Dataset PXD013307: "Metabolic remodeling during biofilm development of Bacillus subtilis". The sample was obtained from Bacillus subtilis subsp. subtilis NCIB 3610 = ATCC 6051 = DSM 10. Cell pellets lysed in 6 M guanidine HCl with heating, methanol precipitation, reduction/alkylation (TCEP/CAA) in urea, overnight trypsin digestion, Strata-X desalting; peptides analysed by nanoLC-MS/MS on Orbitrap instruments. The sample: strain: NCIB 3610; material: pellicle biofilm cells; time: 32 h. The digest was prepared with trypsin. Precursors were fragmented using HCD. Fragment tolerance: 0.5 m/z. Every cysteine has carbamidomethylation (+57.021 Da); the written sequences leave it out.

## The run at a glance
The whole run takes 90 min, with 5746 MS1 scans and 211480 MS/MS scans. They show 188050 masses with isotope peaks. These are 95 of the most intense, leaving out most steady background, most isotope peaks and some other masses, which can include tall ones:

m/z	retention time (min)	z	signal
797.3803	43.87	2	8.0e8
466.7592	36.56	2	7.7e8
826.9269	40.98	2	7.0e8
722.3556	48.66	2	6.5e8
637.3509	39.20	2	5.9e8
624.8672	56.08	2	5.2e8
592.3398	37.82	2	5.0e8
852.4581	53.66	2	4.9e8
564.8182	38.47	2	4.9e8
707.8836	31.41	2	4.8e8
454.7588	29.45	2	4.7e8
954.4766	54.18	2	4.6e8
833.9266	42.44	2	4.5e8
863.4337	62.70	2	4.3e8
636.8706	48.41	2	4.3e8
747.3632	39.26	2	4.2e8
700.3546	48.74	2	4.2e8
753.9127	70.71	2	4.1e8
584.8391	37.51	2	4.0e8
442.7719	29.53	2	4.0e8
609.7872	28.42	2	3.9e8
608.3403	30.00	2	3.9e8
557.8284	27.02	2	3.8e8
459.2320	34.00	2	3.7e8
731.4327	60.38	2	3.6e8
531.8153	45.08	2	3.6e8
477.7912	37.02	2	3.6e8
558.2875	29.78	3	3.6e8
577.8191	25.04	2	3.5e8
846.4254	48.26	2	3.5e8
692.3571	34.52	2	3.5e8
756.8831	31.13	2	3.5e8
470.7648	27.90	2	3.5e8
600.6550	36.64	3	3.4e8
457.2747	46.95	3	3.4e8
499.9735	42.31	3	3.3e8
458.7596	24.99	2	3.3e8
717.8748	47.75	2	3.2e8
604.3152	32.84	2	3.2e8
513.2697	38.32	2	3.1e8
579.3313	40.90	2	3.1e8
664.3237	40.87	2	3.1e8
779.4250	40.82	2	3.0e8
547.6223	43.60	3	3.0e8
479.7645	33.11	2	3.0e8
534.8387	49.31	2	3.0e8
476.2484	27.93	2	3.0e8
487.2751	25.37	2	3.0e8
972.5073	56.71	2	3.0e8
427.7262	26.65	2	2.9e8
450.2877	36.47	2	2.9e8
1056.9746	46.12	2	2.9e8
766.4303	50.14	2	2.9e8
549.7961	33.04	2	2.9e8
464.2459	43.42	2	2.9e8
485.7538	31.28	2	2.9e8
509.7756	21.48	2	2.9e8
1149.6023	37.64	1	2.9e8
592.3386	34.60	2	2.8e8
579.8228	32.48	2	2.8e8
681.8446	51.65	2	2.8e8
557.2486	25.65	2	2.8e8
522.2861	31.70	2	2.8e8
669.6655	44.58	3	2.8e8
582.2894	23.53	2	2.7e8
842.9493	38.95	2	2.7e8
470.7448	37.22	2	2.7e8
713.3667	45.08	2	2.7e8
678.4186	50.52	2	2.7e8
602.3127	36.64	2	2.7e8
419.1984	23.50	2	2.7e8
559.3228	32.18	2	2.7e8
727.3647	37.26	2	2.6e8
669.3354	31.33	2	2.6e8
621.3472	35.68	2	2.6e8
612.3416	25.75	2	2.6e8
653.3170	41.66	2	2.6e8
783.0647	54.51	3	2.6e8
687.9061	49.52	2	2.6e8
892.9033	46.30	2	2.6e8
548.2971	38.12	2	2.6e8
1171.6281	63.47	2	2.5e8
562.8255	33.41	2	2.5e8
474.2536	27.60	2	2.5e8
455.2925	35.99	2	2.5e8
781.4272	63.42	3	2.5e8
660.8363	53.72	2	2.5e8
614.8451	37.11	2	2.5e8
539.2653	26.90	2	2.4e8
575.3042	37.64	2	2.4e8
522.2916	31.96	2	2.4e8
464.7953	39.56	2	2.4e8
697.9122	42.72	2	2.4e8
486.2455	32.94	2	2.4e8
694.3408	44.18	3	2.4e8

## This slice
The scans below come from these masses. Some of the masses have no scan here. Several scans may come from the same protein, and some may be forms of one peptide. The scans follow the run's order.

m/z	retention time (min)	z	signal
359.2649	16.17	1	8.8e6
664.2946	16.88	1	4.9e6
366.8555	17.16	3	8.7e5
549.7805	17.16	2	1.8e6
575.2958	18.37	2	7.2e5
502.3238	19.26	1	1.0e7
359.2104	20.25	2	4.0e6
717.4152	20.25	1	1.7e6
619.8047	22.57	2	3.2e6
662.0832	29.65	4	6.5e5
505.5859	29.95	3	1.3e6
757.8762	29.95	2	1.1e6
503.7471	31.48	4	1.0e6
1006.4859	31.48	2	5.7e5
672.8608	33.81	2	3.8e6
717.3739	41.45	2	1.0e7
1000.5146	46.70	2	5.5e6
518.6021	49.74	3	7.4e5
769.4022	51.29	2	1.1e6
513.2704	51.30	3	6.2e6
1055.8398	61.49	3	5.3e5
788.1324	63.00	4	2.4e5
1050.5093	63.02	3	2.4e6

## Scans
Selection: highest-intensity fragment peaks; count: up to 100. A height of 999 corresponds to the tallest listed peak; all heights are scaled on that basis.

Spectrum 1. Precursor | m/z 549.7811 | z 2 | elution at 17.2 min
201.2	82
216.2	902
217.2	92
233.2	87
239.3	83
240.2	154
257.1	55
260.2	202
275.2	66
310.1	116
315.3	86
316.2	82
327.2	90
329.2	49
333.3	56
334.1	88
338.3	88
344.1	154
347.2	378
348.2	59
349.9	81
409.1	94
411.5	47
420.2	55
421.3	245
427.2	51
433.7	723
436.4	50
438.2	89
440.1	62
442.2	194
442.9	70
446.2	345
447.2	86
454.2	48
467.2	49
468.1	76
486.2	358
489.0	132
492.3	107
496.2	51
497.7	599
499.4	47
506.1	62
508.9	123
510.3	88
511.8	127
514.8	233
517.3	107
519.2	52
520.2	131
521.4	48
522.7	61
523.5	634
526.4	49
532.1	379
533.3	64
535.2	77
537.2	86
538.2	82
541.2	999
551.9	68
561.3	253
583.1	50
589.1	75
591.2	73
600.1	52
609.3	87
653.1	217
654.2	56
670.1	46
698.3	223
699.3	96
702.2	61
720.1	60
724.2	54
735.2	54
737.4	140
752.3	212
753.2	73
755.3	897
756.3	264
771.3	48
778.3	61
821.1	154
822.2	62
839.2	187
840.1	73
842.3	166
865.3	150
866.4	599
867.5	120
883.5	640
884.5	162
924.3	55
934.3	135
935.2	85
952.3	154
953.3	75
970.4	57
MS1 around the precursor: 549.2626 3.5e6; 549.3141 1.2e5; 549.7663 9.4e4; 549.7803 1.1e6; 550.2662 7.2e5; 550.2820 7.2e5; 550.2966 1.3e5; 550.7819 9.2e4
Leading candidate: SQQGHDVSLK [99%]
Protein: 5-oxoprolinase subunit A (pxpA, P42963)
Assigned peaks: 216.2 -> b2, 260.2 -> y2, 327.2 -> b3-NH3 or b6++, 329.2 -> y3-H2O, 344.1 -> b3, 347.2 -> y3, 349.9 -> y6++, 442.2 -> y8++, 446.2 -> y4, 447.2 -> y4 isotope, 520.2 -> b5-H2O, 521.4 -> b5-H2O isotope, 561.3 -> y5, 653.1 -> b6, 654.2 -> b6 isotope, 698.3 -> y6, 699.3 -> y6 isotope, 735.2 -> b7-NH3, 737.4 -> y7-H2O, 752.3 -> b7, 753.2 -> b7 isotope, 755.3 -> y7, 756.3 -> y7 isotope, 839.2 -> b8, 840.1 -> b8 isotope, 883.5 -> y8, 884.5 -> y8 isotope, 934.3 -> b9-H2O, 935.2 -> b9-H2O isotope, 952.3 -> b9, 953.3 -> b9 isotope

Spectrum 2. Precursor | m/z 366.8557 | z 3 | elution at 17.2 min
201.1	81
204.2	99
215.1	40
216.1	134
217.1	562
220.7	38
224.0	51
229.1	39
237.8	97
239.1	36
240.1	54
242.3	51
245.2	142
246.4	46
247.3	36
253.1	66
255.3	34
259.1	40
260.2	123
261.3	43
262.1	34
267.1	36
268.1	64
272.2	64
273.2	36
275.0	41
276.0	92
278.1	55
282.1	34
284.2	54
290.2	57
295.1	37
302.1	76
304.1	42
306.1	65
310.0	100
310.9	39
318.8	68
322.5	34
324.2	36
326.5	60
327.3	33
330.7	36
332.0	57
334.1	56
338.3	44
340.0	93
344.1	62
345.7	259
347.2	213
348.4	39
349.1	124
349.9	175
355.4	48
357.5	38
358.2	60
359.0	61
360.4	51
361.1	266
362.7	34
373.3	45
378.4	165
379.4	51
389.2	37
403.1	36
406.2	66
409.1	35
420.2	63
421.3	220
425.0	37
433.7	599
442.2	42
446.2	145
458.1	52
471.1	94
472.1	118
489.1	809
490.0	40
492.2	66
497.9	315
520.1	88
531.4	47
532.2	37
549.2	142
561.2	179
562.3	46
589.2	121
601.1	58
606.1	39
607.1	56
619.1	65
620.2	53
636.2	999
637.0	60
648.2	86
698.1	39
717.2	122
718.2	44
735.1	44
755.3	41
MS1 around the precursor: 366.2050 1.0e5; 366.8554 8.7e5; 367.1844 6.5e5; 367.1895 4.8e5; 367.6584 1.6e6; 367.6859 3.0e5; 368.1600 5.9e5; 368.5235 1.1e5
The same neutral mass as scan 1, at another charge and at about the same time. Shared peaks include that scan's b2, b3, y2, y3, y4, y5, y6++ and y7.
Leading candidate: SQQGHDVSLK [98%]
Protein: 5-oxoprolinase subunit A (pxpA, P42963)
Assigned peaks: 216.1 -> b2, 260.2 -> y2, 344.1 -> b3, 347.2 -> y3, 349.9 -> y6++, 361.1 -> p-H2O+++, 378.4 -> y7++, 446.2 -> y4, 561.2 -> y5, 562.3 -> y5 isotope, 755.3 -> y7

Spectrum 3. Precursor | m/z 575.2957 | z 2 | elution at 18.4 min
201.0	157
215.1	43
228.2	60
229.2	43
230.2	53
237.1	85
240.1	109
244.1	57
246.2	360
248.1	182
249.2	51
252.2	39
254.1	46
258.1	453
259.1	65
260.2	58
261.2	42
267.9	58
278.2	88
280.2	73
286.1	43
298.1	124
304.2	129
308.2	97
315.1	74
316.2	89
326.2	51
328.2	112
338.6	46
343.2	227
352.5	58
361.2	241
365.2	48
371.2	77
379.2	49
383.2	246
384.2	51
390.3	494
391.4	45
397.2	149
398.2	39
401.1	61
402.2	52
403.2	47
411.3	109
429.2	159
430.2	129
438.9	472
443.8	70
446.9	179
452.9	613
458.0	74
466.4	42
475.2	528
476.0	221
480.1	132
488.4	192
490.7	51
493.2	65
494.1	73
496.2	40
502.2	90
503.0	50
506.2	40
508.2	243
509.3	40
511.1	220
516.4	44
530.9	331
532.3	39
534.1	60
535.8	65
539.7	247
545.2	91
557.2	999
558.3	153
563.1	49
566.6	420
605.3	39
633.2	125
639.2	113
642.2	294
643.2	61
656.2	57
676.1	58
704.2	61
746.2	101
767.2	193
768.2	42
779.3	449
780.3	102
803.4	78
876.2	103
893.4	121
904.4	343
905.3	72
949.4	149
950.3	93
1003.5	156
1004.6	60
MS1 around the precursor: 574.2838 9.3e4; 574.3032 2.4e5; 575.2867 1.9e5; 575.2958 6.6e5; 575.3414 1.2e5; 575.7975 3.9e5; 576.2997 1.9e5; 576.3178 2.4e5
Leading candidate: AEGLHMQHVK [99%]
Protein: 5-oxoprolinase subunit A (pxpA, P42963)
Assigned peaks: 201.0 -> b2, 228.2 -> y2-H2O, 230.2 -> a3, 240.1 -> b3-H2O, 246.2 -> y2, 258.1 -> b3, 343.2 -> a4, 365.2 -> y3-H2O, 371.2 -> b4, 383.2 -> y3, 384.2 -> y3 isotope, 390.3 -> y6++, 446.9 -> y7++, 452.9 -> b8++, 475.2 -> y8++, 502.2 -> b9++, 508.2 -> b5, 509.3 -> b5 isotope, 511.1 -> y4, 539.7 -> y9++, 566.6 -> p-H2O++, 639.2 -> b6, 642.2 -> y5, 643.2 -> y5 isotope, 767.2 -> b7, 768.2 -> b7 isotope, 779.3 -> y6, 780.3 -> y6 isotope, 904.4 -> b8, 905.3 -> b8 isotope, 949.4 -> y8, 950.3 -> y8 isotope, 1003.5 -> b9, 1004.6 -> b9 isotope

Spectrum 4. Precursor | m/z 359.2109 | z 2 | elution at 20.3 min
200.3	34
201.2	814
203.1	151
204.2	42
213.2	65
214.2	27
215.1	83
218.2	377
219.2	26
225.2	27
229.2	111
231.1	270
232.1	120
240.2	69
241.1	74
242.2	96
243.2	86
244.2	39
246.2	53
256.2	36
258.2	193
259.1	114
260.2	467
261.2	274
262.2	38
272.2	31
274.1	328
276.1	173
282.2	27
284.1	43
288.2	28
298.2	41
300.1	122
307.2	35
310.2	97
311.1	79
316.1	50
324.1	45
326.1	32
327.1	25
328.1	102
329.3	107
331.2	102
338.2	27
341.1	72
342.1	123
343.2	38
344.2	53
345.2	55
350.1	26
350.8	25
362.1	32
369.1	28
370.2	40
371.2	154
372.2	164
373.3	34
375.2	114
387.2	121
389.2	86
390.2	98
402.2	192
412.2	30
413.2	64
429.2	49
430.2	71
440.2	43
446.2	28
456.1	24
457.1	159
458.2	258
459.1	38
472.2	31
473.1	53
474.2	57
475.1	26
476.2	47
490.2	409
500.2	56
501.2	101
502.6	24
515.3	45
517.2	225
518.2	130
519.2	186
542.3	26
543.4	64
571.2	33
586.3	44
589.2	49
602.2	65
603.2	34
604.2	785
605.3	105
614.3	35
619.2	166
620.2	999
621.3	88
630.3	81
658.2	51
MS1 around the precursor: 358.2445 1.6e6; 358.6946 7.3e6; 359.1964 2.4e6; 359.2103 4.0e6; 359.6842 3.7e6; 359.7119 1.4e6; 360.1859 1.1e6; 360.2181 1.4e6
Leading candidate: LSDAIAK [95%]
Protein: 5-oxoprolinase subunit A (pxpA, P42963)
Assigned peaks: 201.2 -> b2, 218.2 -> y2, 298.2 -> b3-H2O, 316.1 -> b3, 331.2 -> y3, 369.1 -> b4-H2O, 387.2 -> b4, 402.2 -> y4, 517.2 -> y5, 604.2 -> y6, 605.3 -> y6 isotope

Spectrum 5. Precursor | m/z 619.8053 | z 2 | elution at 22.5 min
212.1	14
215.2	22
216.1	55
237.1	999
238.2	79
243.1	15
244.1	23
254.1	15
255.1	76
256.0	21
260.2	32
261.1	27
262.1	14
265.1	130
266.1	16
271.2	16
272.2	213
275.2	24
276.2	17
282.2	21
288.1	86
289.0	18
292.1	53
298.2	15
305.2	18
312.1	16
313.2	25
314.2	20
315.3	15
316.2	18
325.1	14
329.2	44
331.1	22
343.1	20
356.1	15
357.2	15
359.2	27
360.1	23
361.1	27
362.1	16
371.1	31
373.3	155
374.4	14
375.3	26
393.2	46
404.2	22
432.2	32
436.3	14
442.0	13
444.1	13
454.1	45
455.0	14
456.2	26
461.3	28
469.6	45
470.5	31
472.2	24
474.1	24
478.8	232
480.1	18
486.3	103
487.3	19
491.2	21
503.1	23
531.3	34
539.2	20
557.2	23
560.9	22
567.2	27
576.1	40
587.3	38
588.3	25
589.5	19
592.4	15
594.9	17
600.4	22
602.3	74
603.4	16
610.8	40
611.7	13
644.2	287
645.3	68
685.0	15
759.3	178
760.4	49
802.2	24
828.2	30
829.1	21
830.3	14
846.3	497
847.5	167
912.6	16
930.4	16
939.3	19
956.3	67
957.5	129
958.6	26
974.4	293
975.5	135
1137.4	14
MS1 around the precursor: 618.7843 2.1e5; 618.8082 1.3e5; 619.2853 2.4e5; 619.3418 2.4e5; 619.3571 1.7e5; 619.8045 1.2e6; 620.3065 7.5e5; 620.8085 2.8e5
Leading candidate: TYQSDGTLTPR [99%]
Protein: 5-oxoprolinase subunit A (pxpA, P42963)
Assigned peaks: 237.1 -> a2, 255.1 -> y2-NH3, 265.1 -> b2, 272.2 -> y2, 373.3 -> y3, 374.4 -> y3 isotope, 375.3 -> b3-H2O, 393.2 -> b3, 478.8 -> y9-H2O++, 486.3 -> y4, 487.3 -> y4 isotope, 567.2 -> a5, 587.3 -> y5, 610.8 -> p-H2O++, 644.2 -> y6, 645.3 -> y6 isotope, 759.3 -> y7, 760.4 -> y7 isotope, 846.3 -> y8, 847.5 -> y8 isotope, 956.3 -> y9-H2O, 974.4 -> y9, 975.5 -> y9 isotope

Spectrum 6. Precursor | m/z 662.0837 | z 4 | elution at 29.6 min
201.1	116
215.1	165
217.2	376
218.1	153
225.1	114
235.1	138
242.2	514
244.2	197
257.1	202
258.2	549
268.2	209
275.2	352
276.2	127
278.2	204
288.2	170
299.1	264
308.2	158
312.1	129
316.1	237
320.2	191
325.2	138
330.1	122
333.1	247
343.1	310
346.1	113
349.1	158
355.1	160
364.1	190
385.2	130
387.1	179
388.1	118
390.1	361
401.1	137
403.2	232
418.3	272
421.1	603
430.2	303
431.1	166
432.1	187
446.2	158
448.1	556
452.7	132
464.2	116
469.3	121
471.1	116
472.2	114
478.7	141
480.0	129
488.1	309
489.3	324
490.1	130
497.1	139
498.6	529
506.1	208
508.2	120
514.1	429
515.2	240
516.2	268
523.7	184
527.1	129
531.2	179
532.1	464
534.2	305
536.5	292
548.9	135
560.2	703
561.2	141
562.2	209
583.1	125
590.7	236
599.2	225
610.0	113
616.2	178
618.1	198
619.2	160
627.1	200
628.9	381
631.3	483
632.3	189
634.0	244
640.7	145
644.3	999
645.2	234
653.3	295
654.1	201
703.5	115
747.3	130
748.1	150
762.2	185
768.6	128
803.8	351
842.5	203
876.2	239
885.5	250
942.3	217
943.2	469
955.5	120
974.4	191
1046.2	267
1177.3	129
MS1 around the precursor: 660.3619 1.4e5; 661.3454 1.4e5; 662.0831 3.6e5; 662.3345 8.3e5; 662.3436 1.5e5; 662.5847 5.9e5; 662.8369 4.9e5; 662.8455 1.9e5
Relative to scan 3, this peptide measures about 1495.73 Da heavier. Recurring here: that scan's b2, b3, b5 and b8++.
Leading candidate: AEGLHMQHVKPHGALYNMAAVDQK [99%]
Protein: 5-oxoprolinase subunit A (pxpA, P42963)
Assigned peaks: 201.1 -> b2, 257.1 -> y2-H2O, 258.2 -> b3, 275.2 -> y2, 320.2 -> b6++, 390.1 -> y3, 452.7 -> b8++, 489.3 -> y4, 490.1 -> y4 isotope, 498.6 -> b14+++, 508.2 -> b5, 560.2 -> y5, 561.2 -> y5 isotope, 628.9 -> b17+++, 631.3 -> y6, 632.3 -> y6 isotope, 640.7 -> y12++, 803.8 -> b15++, 885.5 -> b16++

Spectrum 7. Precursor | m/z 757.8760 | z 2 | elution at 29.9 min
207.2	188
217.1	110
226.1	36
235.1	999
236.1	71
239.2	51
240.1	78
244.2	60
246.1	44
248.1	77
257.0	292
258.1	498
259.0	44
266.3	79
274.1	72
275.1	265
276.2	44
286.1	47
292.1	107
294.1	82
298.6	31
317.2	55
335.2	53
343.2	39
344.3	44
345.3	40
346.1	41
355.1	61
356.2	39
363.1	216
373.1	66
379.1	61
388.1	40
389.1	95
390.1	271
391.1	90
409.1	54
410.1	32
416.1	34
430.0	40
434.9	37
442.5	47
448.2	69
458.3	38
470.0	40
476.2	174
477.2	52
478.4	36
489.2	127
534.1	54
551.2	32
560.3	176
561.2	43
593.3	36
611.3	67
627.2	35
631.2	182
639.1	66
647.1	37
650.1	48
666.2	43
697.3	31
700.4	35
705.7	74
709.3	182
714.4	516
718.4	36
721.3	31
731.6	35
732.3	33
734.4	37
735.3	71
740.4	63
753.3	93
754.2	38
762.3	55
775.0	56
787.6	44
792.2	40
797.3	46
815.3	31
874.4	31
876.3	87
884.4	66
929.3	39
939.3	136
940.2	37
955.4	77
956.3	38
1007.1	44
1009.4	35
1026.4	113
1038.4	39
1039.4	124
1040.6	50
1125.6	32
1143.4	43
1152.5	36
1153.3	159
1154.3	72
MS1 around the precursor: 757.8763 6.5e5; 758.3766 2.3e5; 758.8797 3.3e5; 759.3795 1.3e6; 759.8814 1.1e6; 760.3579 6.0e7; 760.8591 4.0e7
Relative to scan 6, this peptide measures about 1130.57 Da lighter. Recurring here: that scan's y2, y3, y4, y5 and y6.
Leading candidate: PHGALYNMAAVDQK [99%]
Protein: 5-oxoprolinase subunit A (pxpA, P42963)
Assigned peaks: 207.2 -> a2, 217.1 -> b2-H2O, 235.1 -> b2, 257.0 -> y2-H2O, 258.1 -> y2-NH3, 274.1 -> b3-H2O, 275.1 -> y2, 292.1 -> b3, 363.1 -> b4, 390.1 -> y3, 391.1 -> y3 isotope, 448.2 -> a5, 458.3 -> b5-H2O, 476.2 -> b5, 477.2 -> b5 isotope, 489.2 -> y4, 560.3 -> y5, 561.2 -> y5 isotope, 611.3 -> a6, 631.2 -> y6, 709.3 -> y13++, 735.3 -> b7-H2O, 753.3 -> b7, 754.2 -> b7 isotope, 762.3 -> y7, 876.3 -> y8, 884.4 -> b8, 955.4 -> b9, 956.3 -> b9 isotope, 1009.4 -> b10-NH3, 1026.4 -> b10, 1039.4 -> y9, 1125.6 -> b11, 1152.5 -> y10

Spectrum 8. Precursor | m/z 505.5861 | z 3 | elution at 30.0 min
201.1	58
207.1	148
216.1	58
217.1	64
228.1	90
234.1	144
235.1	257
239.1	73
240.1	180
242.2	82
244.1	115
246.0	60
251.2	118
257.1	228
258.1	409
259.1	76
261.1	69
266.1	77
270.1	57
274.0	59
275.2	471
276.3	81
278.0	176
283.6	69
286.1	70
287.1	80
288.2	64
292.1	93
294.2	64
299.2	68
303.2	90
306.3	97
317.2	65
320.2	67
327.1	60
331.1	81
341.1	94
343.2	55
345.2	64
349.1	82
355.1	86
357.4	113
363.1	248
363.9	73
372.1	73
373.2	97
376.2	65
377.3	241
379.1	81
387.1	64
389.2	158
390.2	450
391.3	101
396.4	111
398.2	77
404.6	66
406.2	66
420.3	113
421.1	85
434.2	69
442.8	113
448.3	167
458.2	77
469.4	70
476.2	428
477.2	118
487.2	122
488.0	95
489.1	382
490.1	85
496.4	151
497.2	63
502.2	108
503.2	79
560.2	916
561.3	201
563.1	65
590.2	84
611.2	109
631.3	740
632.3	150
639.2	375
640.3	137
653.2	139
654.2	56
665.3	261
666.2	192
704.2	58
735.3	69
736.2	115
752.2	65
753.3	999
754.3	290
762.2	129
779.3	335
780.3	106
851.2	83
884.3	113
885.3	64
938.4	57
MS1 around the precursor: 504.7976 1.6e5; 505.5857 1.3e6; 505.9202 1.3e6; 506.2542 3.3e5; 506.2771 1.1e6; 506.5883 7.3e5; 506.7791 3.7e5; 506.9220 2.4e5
The same neutral mass as scan 7, at another charge and at about the same time. Recurring here: scan 7's b5, b7, b8, y2, y3, y4, y5 and y6.
Leading candidate: PHGALYNMAAVDQK [99%]
Protein: 5-oxoprolinase subunit A (pxpA, P42963)
Assigned peaks: 207.1 -> a2, 217.1 -> b2-H2O, 235.1 -> b2, 257.1 -> y2-H2O, 258.1 -> y2-NH3, 275.2 -> y2, 292.1 -> b3, 345.2 -> b4-H2O, 363.1 -> b4, 377.3 -> b7++, 390.2 -> y3, 391.3 -> y3 isotope, 442.8 -> b8++, 458.2 -> b5-H2O, 476.2 -> b5, 477.2 -> b5 isotope, 489.1 -> y4, 490.1 -> y4 isotope, 560.2 -> y5, 561.3 -> y5 isotope, 631.3 -> y6, 632.3 -> y6 isotope, 639.2 -> b6, 640.3 -> b6 isotope, 753.3 -> b7, 754.3 -> b7 isotope, 884.3 -> b8, 885.3 -> b8 isotope, 938.4 -> b9-NH3

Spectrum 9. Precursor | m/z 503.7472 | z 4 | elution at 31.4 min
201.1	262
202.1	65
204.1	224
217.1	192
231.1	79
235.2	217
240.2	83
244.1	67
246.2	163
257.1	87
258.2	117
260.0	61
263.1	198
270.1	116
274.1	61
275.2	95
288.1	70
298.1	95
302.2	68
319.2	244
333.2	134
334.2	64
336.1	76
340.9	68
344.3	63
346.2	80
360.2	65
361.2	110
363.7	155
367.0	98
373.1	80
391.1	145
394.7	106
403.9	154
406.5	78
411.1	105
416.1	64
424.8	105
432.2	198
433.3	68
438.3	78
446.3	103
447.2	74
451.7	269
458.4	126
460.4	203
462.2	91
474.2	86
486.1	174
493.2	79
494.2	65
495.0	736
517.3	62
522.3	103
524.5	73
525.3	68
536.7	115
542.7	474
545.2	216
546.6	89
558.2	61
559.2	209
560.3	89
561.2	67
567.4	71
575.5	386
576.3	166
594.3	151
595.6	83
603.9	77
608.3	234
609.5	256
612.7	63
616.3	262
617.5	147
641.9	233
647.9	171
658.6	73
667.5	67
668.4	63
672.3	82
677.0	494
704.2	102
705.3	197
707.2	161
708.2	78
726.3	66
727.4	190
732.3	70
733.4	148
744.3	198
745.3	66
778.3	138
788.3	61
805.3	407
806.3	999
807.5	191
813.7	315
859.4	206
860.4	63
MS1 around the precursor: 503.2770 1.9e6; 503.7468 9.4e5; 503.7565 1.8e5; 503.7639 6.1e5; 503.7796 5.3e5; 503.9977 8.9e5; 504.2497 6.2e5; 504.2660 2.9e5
Leading candidate: ADTVCIHGDGAHALTFAQK [99%]
Protein: 5-oxoprolinase subunit A (pxpA, P42963)
Assigned peaks: 257.1 -> y2-H2O, 270.1 -> b3-H2O, 275.2 -> y2, 288.1 -> b3, 346.2 -> y3, 493.2 -> y4, 522.3 -> y10++, 542.7 -> y15+++, 575.5 -> y16+++, 594.3 -> y5, 608.3 -> y12++, 677.0 -> y13++, 733.4 -> y14++, 778.3 -> y7, 813.7 -> y15++

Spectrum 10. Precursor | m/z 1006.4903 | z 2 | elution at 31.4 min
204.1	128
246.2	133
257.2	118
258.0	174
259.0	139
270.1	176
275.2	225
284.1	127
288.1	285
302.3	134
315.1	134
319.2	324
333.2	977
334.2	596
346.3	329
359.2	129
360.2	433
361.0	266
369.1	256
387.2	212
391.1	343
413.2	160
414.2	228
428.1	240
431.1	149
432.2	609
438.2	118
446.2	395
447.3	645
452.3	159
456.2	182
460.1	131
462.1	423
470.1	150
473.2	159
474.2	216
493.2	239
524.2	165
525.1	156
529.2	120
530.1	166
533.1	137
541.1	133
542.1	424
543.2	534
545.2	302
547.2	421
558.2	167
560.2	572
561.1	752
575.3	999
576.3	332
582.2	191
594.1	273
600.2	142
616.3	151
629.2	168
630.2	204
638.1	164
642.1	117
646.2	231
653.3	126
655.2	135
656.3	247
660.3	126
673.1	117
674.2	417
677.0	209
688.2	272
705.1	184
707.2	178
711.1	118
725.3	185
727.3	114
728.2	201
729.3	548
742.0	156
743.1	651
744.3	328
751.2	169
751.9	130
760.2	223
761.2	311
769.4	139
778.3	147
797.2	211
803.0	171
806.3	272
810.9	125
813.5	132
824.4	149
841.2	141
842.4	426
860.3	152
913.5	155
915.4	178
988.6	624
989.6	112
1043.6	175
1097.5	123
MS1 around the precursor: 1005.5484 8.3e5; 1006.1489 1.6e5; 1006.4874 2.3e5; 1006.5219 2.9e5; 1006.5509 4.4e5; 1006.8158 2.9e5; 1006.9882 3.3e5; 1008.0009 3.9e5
The same neutral mass as scan 9, in a different charge state and at about the same time. The peaks in common include scan 9's b3, y2, y3, y4, y7 and y13++.
Leading candidate: ADTVCIHGDGAHALTFAQK [99%]
Protein: 5-oxoprolinase subunit A (pxpA, P42963)
Assigned peaks: 257.2 -> y2-H2O, 270.1 -> b3-H2O, 275.2 -> y2, 288.1 -> b3, 346.3 -> y3, 359.2 -> a4, 369.1 -> b4-H2O, 387.2 -> b4, 493.2 -> y4, 529.2 -> b5-H2O, 547.2 -> b5, 660.3 -> b6, 677.0 -> y13++, 769.4 -> a7, 778.3 -> y7, 797.2 -> b7, 915.4 -> y8, 1043.6 -> y10, 1097.5 -> b11

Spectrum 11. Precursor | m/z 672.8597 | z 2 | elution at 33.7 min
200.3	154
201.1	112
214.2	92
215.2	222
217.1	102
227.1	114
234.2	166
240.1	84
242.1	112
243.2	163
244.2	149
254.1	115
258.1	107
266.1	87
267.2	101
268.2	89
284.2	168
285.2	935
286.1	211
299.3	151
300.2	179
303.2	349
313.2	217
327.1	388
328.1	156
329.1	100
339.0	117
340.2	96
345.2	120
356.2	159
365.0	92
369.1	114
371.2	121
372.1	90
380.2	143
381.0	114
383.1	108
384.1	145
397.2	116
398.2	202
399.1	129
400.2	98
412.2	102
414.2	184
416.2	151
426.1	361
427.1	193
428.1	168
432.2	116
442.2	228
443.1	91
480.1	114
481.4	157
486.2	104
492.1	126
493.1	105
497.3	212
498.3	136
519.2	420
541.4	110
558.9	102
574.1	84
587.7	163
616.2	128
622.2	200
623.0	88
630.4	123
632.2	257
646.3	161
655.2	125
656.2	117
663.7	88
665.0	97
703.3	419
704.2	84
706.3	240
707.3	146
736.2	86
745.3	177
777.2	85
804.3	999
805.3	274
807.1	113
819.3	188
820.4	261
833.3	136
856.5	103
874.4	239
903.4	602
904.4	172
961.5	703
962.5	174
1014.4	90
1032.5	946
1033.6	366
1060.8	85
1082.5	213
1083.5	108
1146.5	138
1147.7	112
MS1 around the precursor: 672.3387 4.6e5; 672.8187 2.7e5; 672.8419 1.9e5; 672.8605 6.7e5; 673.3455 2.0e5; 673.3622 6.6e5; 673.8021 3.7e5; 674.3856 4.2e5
Leading candidate: AAGIEVTAISEQR [99%]
Protein: 5-oxoprolinase subunit A (pxpA, P42963)
Assigned peaks: 285.2 -> a4 or y2-H2O, 303.2 -> y2, 313.2 -> b4, 432.2 -> y3, 442.2 -> b5, 443.1 -> b5 isotope, 519.2 -> y4, 632.2 -> y5, 663.7 -> p-H2O++, 703.3 -> y6, 704.2 -> y6 isotope, 804.3 -> y7, 805.3 -> y7 isotope, 903.4 -> y8, 904.4 -> y8 isotope, 1014.4 -> y9-H2O or a11, 1032.5 -> y9, 1033.6 -> y9 isotope

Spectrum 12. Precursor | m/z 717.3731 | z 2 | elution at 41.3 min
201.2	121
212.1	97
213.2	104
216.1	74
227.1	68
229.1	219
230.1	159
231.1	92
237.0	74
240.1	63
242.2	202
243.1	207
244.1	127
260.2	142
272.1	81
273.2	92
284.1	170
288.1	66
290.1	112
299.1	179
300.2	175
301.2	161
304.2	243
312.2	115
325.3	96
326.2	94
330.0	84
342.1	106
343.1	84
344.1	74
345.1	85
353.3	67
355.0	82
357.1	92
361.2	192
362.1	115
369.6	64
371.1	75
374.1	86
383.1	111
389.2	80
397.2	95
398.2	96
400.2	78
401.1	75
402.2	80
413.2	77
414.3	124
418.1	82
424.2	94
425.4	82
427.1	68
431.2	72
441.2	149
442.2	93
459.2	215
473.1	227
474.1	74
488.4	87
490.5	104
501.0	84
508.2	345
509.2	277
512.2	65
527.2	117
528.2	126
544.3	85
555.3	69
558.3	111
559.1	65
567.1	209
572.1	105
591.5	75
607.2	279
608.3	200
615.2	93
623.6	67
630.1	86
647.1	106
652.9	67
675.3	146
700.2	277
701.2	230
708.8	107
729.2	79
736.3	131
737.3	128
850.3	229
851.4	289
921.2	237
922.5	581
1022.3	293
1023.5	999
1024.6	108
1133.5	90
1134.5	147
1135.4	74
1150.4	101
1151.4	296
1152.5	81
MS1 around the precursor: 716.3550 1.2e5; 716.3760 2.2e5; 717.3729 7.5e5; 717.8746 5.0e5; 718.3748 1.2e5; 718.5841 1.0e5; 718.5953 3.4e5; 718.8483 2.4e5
Leading candidate: IGLQTANEVFADR [99%]
Protein: 5-oxoprolinase subunit A (pxpA, P42963)
Assigned peaks: 272.1 -> y2-H2O, 284.1 -> b3, 290.1 -> y2, 361.2 -> y3, 508.2 -> y4, 607.2 -> y5, 736.3 -> y6, 850.3 -> y7, 1022.3 -> y9, 1133.5 -> y10-NH3, 1150.4 -> y10

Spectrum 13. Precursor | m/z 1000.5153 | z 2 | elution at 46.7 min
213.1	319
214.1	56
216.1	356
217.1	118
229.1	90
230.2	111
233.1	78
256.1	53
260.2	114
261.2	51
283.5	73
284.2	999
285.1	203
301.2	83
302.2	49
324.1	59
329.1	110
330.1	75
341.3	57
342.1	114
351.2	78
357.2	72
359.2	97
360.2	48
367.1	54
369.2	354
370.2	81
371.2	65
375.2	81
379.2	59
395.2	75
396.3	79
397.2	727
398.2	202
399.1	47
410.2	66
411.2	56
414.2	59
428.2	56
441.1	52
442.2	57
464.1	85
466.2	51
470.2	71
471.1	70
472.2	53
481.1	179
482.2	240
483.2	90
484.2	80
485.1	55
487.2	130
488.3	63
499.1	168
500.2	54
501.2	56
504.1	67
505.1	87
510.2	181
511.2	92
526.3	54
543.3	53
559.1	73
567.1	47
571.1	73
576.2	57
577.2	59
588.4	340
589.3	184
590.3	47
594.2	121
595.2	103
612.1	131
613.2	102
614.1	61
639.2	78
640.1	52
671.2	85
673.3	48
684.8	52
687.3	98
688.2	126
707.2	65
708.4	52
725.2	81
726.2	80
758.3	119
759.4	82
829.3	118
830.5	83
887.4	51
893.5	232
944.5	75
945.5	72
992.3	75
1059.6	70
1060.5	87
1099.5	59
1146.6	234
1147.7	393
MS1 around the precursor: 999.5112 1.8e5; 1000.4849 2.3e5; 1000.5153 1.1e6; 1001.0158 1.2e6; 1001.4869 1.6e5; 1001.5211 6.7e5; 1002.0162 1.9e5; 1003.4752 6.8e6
Leading candidate: SQPDALIESDDAAVTQVIK [99%]
Protein: 5-oxoprolinase subunit A (pxpA, P42963)
Assigned peaks: 216.1 -> b2, 260.2 -> y2, 341.3 -> y3-H2O, 342.1 -> y3-NH3, 359.2 -> y3, 410.2 -> b4-H2O, 428.2 -> b4, 470.2 -> y4-NH3, 481.1 -> b5-H2O, 482.2 -> b5-NH3, 483.2 -> b5-NH3 isotope, 487.2 -> y4, 499.1 -> b5, 500.2 -> b5 isotope, 588.4 -> y5, 594.2 -> b6-H2O, 612.1 -> b6, 687.3 -> y6, 707.2 -> b7-H2O, 725.2 -> b7, 758.3 -> y7, 829.3 -> y8, 944.5 -> y9, 1059.6 -> y10, 1146.6 -> y11

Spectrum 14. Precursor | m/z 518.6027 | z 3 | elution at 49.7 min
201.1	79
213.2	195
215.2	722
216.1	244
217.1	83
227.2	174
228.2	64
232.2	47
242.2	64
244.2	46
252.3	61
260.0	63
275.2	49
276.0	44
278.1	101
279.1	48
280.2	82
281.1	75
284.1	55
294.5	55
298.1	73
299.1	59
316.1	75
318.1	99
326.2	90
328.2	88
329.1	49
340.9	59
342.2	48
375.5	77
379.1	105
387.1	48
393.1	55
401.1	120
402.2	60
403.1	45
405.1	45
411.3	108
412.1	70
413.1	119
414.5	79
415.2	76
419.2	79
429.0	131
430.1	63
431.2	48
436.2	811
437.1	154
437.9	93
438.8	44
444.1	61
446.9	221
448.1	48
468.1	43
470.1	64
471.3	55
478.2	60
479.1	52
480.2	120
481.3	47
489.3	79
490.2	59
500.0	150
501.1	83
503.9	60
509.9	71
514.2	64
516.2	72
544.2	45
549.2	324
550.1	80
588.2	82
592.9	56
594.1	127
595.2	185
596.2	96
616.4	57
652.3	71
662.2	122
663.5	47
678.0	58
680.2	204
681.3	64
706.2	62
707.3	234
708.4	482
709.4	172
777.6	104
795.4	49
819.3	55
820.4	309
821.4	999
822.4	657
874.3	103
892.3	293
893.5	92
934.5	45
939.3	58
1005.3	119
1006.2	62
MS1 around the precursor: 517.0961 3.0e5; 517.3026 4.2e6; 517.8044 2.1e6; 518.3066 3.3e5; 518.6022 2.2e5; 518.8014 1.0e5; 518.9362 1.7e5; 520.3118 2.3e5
Leading candidate: M(ox)GAHPGLPDLLGFGR [99%]
Protein: 5-oxoprolinase subunit A (pxpA, P42963)
Assigned peaks: 379.1 -> y3, 413.1 -> b4, 436.2 -> y4, 437.1 -> y4 isotope, 437.9 -> y8++ or b9-H2O++, 446.9 -> b9++, 549.2 -> y5, 550.1 -> y5 isotope, 588.2 -> b12++, 680.2 -> b7, 874.3 -> y8 or b9-H2O, 892.3 -> b9, 1005.3 -> b10, 1006.2 -> b10 isotope

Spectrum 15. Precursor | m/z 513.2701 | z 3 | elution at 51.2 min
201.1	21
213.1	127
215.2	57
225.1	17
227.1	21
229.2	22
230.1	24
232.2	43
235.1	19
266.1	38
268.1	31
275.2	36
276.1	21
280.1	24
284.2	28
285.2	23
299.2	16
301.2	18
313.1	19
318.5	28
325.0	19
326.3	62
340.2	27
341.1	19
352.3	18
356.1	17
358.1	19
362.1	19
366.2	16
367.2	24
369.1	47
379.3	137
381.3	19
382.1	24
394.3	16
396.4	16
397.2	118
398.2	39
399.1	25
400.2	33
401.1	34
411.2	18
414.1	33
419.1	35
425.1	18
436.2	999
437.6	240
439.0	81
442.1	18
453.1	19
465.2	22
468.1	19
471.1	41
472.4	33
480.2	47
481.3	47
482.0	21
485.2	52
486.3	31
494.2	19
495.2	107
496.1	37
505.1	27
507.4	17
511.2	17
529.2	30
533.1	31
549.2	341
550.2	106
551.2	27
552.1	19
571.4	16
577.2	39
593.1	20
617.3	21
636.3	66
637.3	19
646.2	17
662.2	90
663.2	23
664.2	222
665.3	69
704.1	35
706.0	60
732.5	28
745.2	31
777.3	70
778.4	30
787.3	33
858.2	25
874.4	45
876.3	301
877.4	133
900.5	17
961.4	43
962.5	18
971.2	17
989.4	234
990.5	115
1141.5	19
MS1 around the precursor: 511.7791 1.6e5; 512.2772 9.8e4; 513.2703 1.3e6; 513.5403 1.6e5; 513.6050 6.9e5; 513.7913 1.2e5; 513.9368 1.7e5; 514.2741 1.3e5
Compared with scan 14, this peptide measures about 16.00 Da lighter. The peaks in common include that scan's y3, y4 and y5. Shifted by that mass, divided by the ion's charge: that scan's b4 to 397.2, b7 to 664.2, b9 to 876.3, b9++ to 439.0, b10 to 989.4.
Leading candidate: MGAHPGLPDLLGFGR [99%]
Protein: 5-oxoprolinase subunit A (pxpA, P42963)
Assigned peaks: 379.3 -> y3, 397.2 -> b4, 398.2 -> b4 isotope, 436.2 -> y4, 437.6 -> y8++, 439.0 -> b9++, 495.2 -> b10++, 533.1 -> b6-H2O, 549.2 -> y5, 550.2 -> y5 isotope, 662.2 -> y6, 663.2 -> y6 isotope, 664.2 -> b7, 665.3 -> b7 isotope, 777.3 -> y7, 778.4 -> y7 isotope, 874.4 -> y8, 876.3 -> b9, 877.4 -> b9 isotope, 989.4 -> b10, 990.5 -> b10 isotope

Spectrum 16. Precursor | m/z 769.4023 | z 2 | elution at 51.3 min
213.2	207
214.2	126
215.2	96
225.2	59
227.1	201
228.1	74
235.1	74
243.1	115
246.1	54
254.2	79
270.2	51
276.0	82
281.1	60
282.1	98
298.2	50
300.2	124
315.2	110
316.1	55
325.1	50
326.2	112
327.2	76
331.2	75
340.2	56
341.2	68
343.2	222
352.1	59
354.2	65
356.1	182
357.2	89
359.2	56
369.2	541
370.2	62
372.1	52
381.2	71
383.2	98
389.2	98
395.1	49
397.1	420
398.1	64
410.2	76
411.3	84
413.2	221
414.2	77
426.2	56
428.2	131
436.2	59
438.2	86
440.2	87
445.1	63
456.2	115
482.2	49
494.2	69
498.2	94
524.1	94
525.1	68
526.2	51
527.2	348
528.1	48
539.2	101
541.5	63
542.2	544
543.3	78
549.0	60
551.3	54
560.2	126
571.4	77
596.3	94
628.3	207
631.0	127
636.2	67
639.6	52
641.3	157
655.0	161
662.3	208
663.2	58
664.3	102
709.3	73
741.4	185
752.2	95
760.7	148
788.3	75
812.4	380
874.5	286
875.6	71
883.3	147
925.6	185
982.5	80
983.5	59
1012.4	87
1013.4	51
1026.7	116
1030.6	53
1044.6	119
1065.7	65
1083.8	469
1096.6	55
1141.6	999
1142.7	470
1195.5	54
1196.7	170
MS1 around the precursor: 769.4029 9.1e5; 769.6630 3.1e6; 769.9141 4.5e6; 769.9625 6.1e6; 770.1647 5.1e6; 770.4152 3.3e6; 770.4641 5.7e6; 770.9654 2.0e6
Same neutral mass as scan 15, at another charge and at about the same time. Shared peaks include that scan's b4, b7, y4, y6 and y8.
Leading candidate: MGAHPGLPDLLGFGR [99%]
Protein: 5-oxoprolinase subunit A (pxpA, P42963)
Assigned peaks: 369.2 -> a4, 389.2 -> y7++, 397.1 -> b4, 398.1 -> b4 isotope, 436.2 -> y4, 494.2 -> b5, 551.3 -> b6, 662.3 -> y6, 663.2 -> y6 isotope, 664.3 -> b7, 760.7 -> p-H2O++, 874.5 -> y8, 875.6 -> y8 isotope, 1044.6 -> y10, 1141.6 -> y11, 1142.7 -> y11 isotope

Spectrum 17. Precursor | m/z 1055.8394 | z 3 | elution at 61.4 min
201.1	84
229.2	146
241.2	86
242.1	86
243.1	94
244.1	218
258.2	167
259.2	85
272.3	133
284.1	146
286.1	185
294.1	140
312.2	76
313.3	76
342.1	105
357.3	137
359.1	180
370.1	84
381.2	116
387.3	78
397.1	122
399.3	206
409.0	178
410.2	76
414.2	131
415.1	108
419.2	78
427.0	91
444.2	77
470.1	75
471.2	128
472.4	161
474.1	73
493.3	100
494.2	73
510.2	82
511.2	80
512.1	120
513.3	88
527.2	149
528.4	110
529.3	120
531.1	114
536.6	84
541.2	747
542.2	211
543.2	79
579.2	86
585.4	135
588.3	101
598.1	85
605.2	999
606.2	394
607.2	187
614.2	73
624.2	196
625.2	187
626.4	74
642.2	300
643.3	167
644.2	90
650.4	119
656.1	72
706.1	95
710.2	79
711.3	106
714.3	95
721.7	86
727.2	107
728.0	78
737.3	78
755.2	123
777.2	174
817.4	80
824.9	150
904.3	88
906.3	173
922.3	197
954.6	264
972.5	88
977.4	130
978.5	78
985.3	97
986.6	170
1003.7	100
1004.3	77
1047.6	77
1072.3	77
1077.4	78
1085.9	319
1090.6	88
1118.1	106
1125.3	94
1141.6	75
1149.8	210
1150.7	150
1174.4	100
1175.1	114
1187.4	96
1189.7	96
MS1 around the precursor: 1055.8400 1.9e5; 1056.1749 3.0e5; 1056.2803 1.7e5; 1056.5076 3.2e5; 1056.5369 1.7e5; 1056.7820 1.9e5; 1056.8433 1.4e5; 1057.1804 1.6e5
Leading candidate: IGLDQDILEYVTSANIACGFHAGDPSVM(ox)R [90%]
Protein: 5-oxoprolinase subunit A (pxpA, P42963)
Assigned peaks: 284.1 -> b3, 381.2 -> b4-H2O, 399.3 -> b4, 510.2 -> b5-NH3, 527.2 -> b5, 605.2 -> y5, 606.2 -> y5 isotope, 624.2 -> b6-H2O, 642.2 -> b6, 643.3 -> b6 isotope, 737.3 -> b7-H2O, 755.2 -> b7, 777.2 -> y7, 985.3 -> y9, 1003.7 -> y19++, 1149.8 -> y21++

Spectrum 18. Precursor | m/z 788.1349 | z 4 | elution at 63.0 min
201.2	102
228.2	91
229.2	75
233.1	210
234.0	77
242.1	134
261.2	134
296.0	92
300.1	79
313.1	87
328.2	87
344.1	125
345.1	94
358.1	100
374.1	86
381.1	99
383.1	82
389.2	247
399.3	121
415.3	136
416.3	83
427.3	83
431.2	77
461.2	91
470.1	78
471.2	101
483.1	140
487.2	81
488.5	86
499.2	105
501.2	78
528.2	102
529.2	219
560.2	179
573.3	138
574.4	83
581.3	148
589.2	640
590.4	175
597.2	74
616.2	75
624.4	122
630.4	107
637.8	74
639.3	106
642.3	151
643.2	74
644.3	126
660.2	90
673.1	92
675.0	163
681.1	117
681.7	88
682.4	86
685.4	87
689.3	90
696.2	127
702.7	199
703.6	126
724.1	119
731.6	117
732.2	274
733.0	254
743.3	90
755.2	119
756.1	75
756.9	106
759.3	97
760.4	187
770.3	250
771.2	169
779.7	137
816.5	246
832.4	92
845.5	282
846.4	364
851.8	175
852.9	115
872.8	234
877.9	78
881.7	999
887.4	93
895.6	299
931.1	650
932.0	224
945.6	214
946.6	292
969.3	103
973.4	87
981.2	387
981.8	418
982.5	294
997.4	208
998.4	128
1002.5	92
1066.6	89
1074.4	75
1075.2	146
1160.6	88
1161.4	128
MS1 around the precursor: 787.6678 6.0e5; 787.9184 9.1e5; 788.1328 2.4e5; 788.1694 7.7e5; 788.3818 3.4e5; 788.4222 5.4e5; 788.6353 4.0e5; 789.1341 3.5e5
Relative to scan 17, the neutral mass is about 15.99 Da lighter. The peaks in common include scan 17's b4, b6 and b7. Shifted by that mass: scan 17's y5 to 589.2, y9 to 969.3.
Leading candidate: IGLDQDILEYVTSANIACGFHAGDPSVMR [99%]
Protein: 5-oxoprolinase subunit A (pxpA, P42963)
Assigned peaks: 399.3 -> b4, 589.2 -> y5, 597.2 -> y17+++, 642.3 -> b6, 643.2 -> b6 isotope, 755.2 -> b7, 756.1 -> b7 isotope, 759.3 -> y14++, 816.5 -> y15++, 832.4 -> y8, 851.8 -> y16++, 895.6 -> y17++, 969.3 -> y9, 997.4 -> b9, 998.4 -> b9 isotope, 1160.6 -> b10

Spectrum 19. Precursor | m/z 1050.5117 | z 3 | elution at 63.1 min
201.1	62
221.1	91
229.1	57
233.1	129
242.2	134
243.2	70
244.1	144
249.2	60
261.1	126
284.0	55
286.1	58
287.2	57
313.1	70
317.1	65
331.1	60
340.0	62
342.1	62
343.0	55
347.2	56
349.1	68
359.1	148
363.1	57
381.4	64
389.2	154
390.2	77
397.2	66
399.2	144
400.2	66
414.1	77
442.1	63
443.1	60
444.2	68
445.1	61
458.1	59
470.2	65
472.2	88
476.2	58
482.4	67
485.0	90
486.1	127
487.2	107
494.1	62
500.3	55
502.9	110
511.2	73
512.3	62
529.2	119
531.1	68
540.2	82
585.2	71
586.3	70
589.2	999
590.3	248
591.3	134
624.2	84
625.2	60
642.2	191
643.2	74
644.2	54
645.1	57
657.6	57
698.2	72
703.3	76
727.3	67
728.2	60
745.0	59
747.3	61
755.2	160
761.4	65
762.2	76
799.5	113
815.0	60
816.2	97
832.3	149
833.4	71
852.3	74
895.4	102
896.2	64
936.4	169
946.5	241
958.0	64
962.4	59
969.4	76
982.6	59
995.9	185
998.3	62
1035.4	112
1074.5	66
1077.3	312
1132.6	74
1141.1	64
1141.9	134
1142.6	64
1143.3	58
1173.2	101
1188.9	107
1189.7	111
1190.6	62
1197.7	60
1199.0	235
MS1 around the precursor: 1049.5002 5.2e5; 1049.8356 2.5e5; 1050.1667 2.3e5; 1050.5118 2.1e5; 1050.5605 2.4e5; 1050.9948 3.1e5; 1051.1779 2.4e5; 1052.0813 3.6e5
The same neutral mass as scan 18, at another charge and at about the same time. The peaks in common include scan 18's b4, b6, b7, y5, y8, y9, y15++ and y17++.
Leading candidate: IGLDQDILEYVTSANIACGFHAGDPSVMR [99%]
Protein: 5-oxoprolinase subunit A (pxpA, P42963)
Assigned peaks: 284.0 -> b3, 399.2 -> b4, 589.2 -> y5, 590.3 -> y5 isotope, 624.2 -> b6-H2O, 642.2 -> b6, 643.2 -> b6 isotope, 755.2 -> b7, 816.2 -> y15++, 832.3 -> y8, 833.4 -> y8 isotope, 895.4 -> y17++, 969.4 -> y9, 995.9 -> y19++, 1077.3 -> y20++, 1141.9 -> y21++, 1173.2 -> y11

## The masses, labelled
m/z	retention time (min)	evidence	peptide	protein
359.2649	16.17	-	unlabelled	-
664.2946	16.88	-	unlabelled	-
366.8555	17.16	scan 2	SQQGHDVSLK	pxpA
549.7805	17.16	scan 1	SQQGHDVSLK	pxpA
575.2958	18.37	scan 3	AEGLHMQHVK	pxpA
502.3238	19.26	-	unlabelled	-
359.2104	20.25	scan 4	LSDAIAK	pxpA
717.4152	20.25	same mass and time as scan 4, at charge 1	LSDAIAK	pxpA
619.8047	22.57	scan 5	TYQSDGTLTPR	pxpA
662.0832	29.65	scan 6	AEGLHMQHVKPHGALYNMAAVDQK	pxpA
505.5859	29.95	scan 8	PHGALYNMAAVDQK	pxpA
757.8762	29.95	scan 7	PHGALYNMAAVDQK	pxpA
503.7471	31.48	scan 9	ADTVCIHGDGAHALTFAQK	pxpA
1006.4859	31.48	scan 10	ADTVCIHGDGAHALTFAQK	pxpA
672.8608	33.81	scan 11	AAGIEVTAISEQR	pxpA
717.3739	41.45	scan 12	IGLQTANEVFADR	pxpA
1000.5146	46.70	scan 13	SQPDALIESDDAAVTQVIK	pxpA
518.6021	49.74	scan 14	M(ox)GAHPGLPDLLGFGR	pxpA
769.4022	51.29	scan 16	MGAHPGLPDLLGFGR	pxpA
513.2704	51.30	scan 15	MGAHPGLPDLLGFGR	pxpA
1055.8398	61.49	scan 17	IGLDQDILEYVTSANIACGFHAGDPSVM(ox)R	pxpA
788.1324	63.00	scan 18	IGLDQDILEYVTSANIACGFHAGDPSVMR	pxpA
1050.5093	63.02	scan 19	IGLDQDILEYVTSANIACGFHAGDPSVMR	pxpA

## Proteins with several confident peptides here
- Scans 1, 2, 3, 4, 5, 6, 7, 8, 9, 10, 11, 12, 13, 14, 15, 16, 17, 18 and 19: 12 peptides of 5-oxoprolinase subunit A (pxpA, P42963). These scans cover residues 19-47, 60-74, 101-131, 157-199, 208-236 and 243-255 of its 257 residues.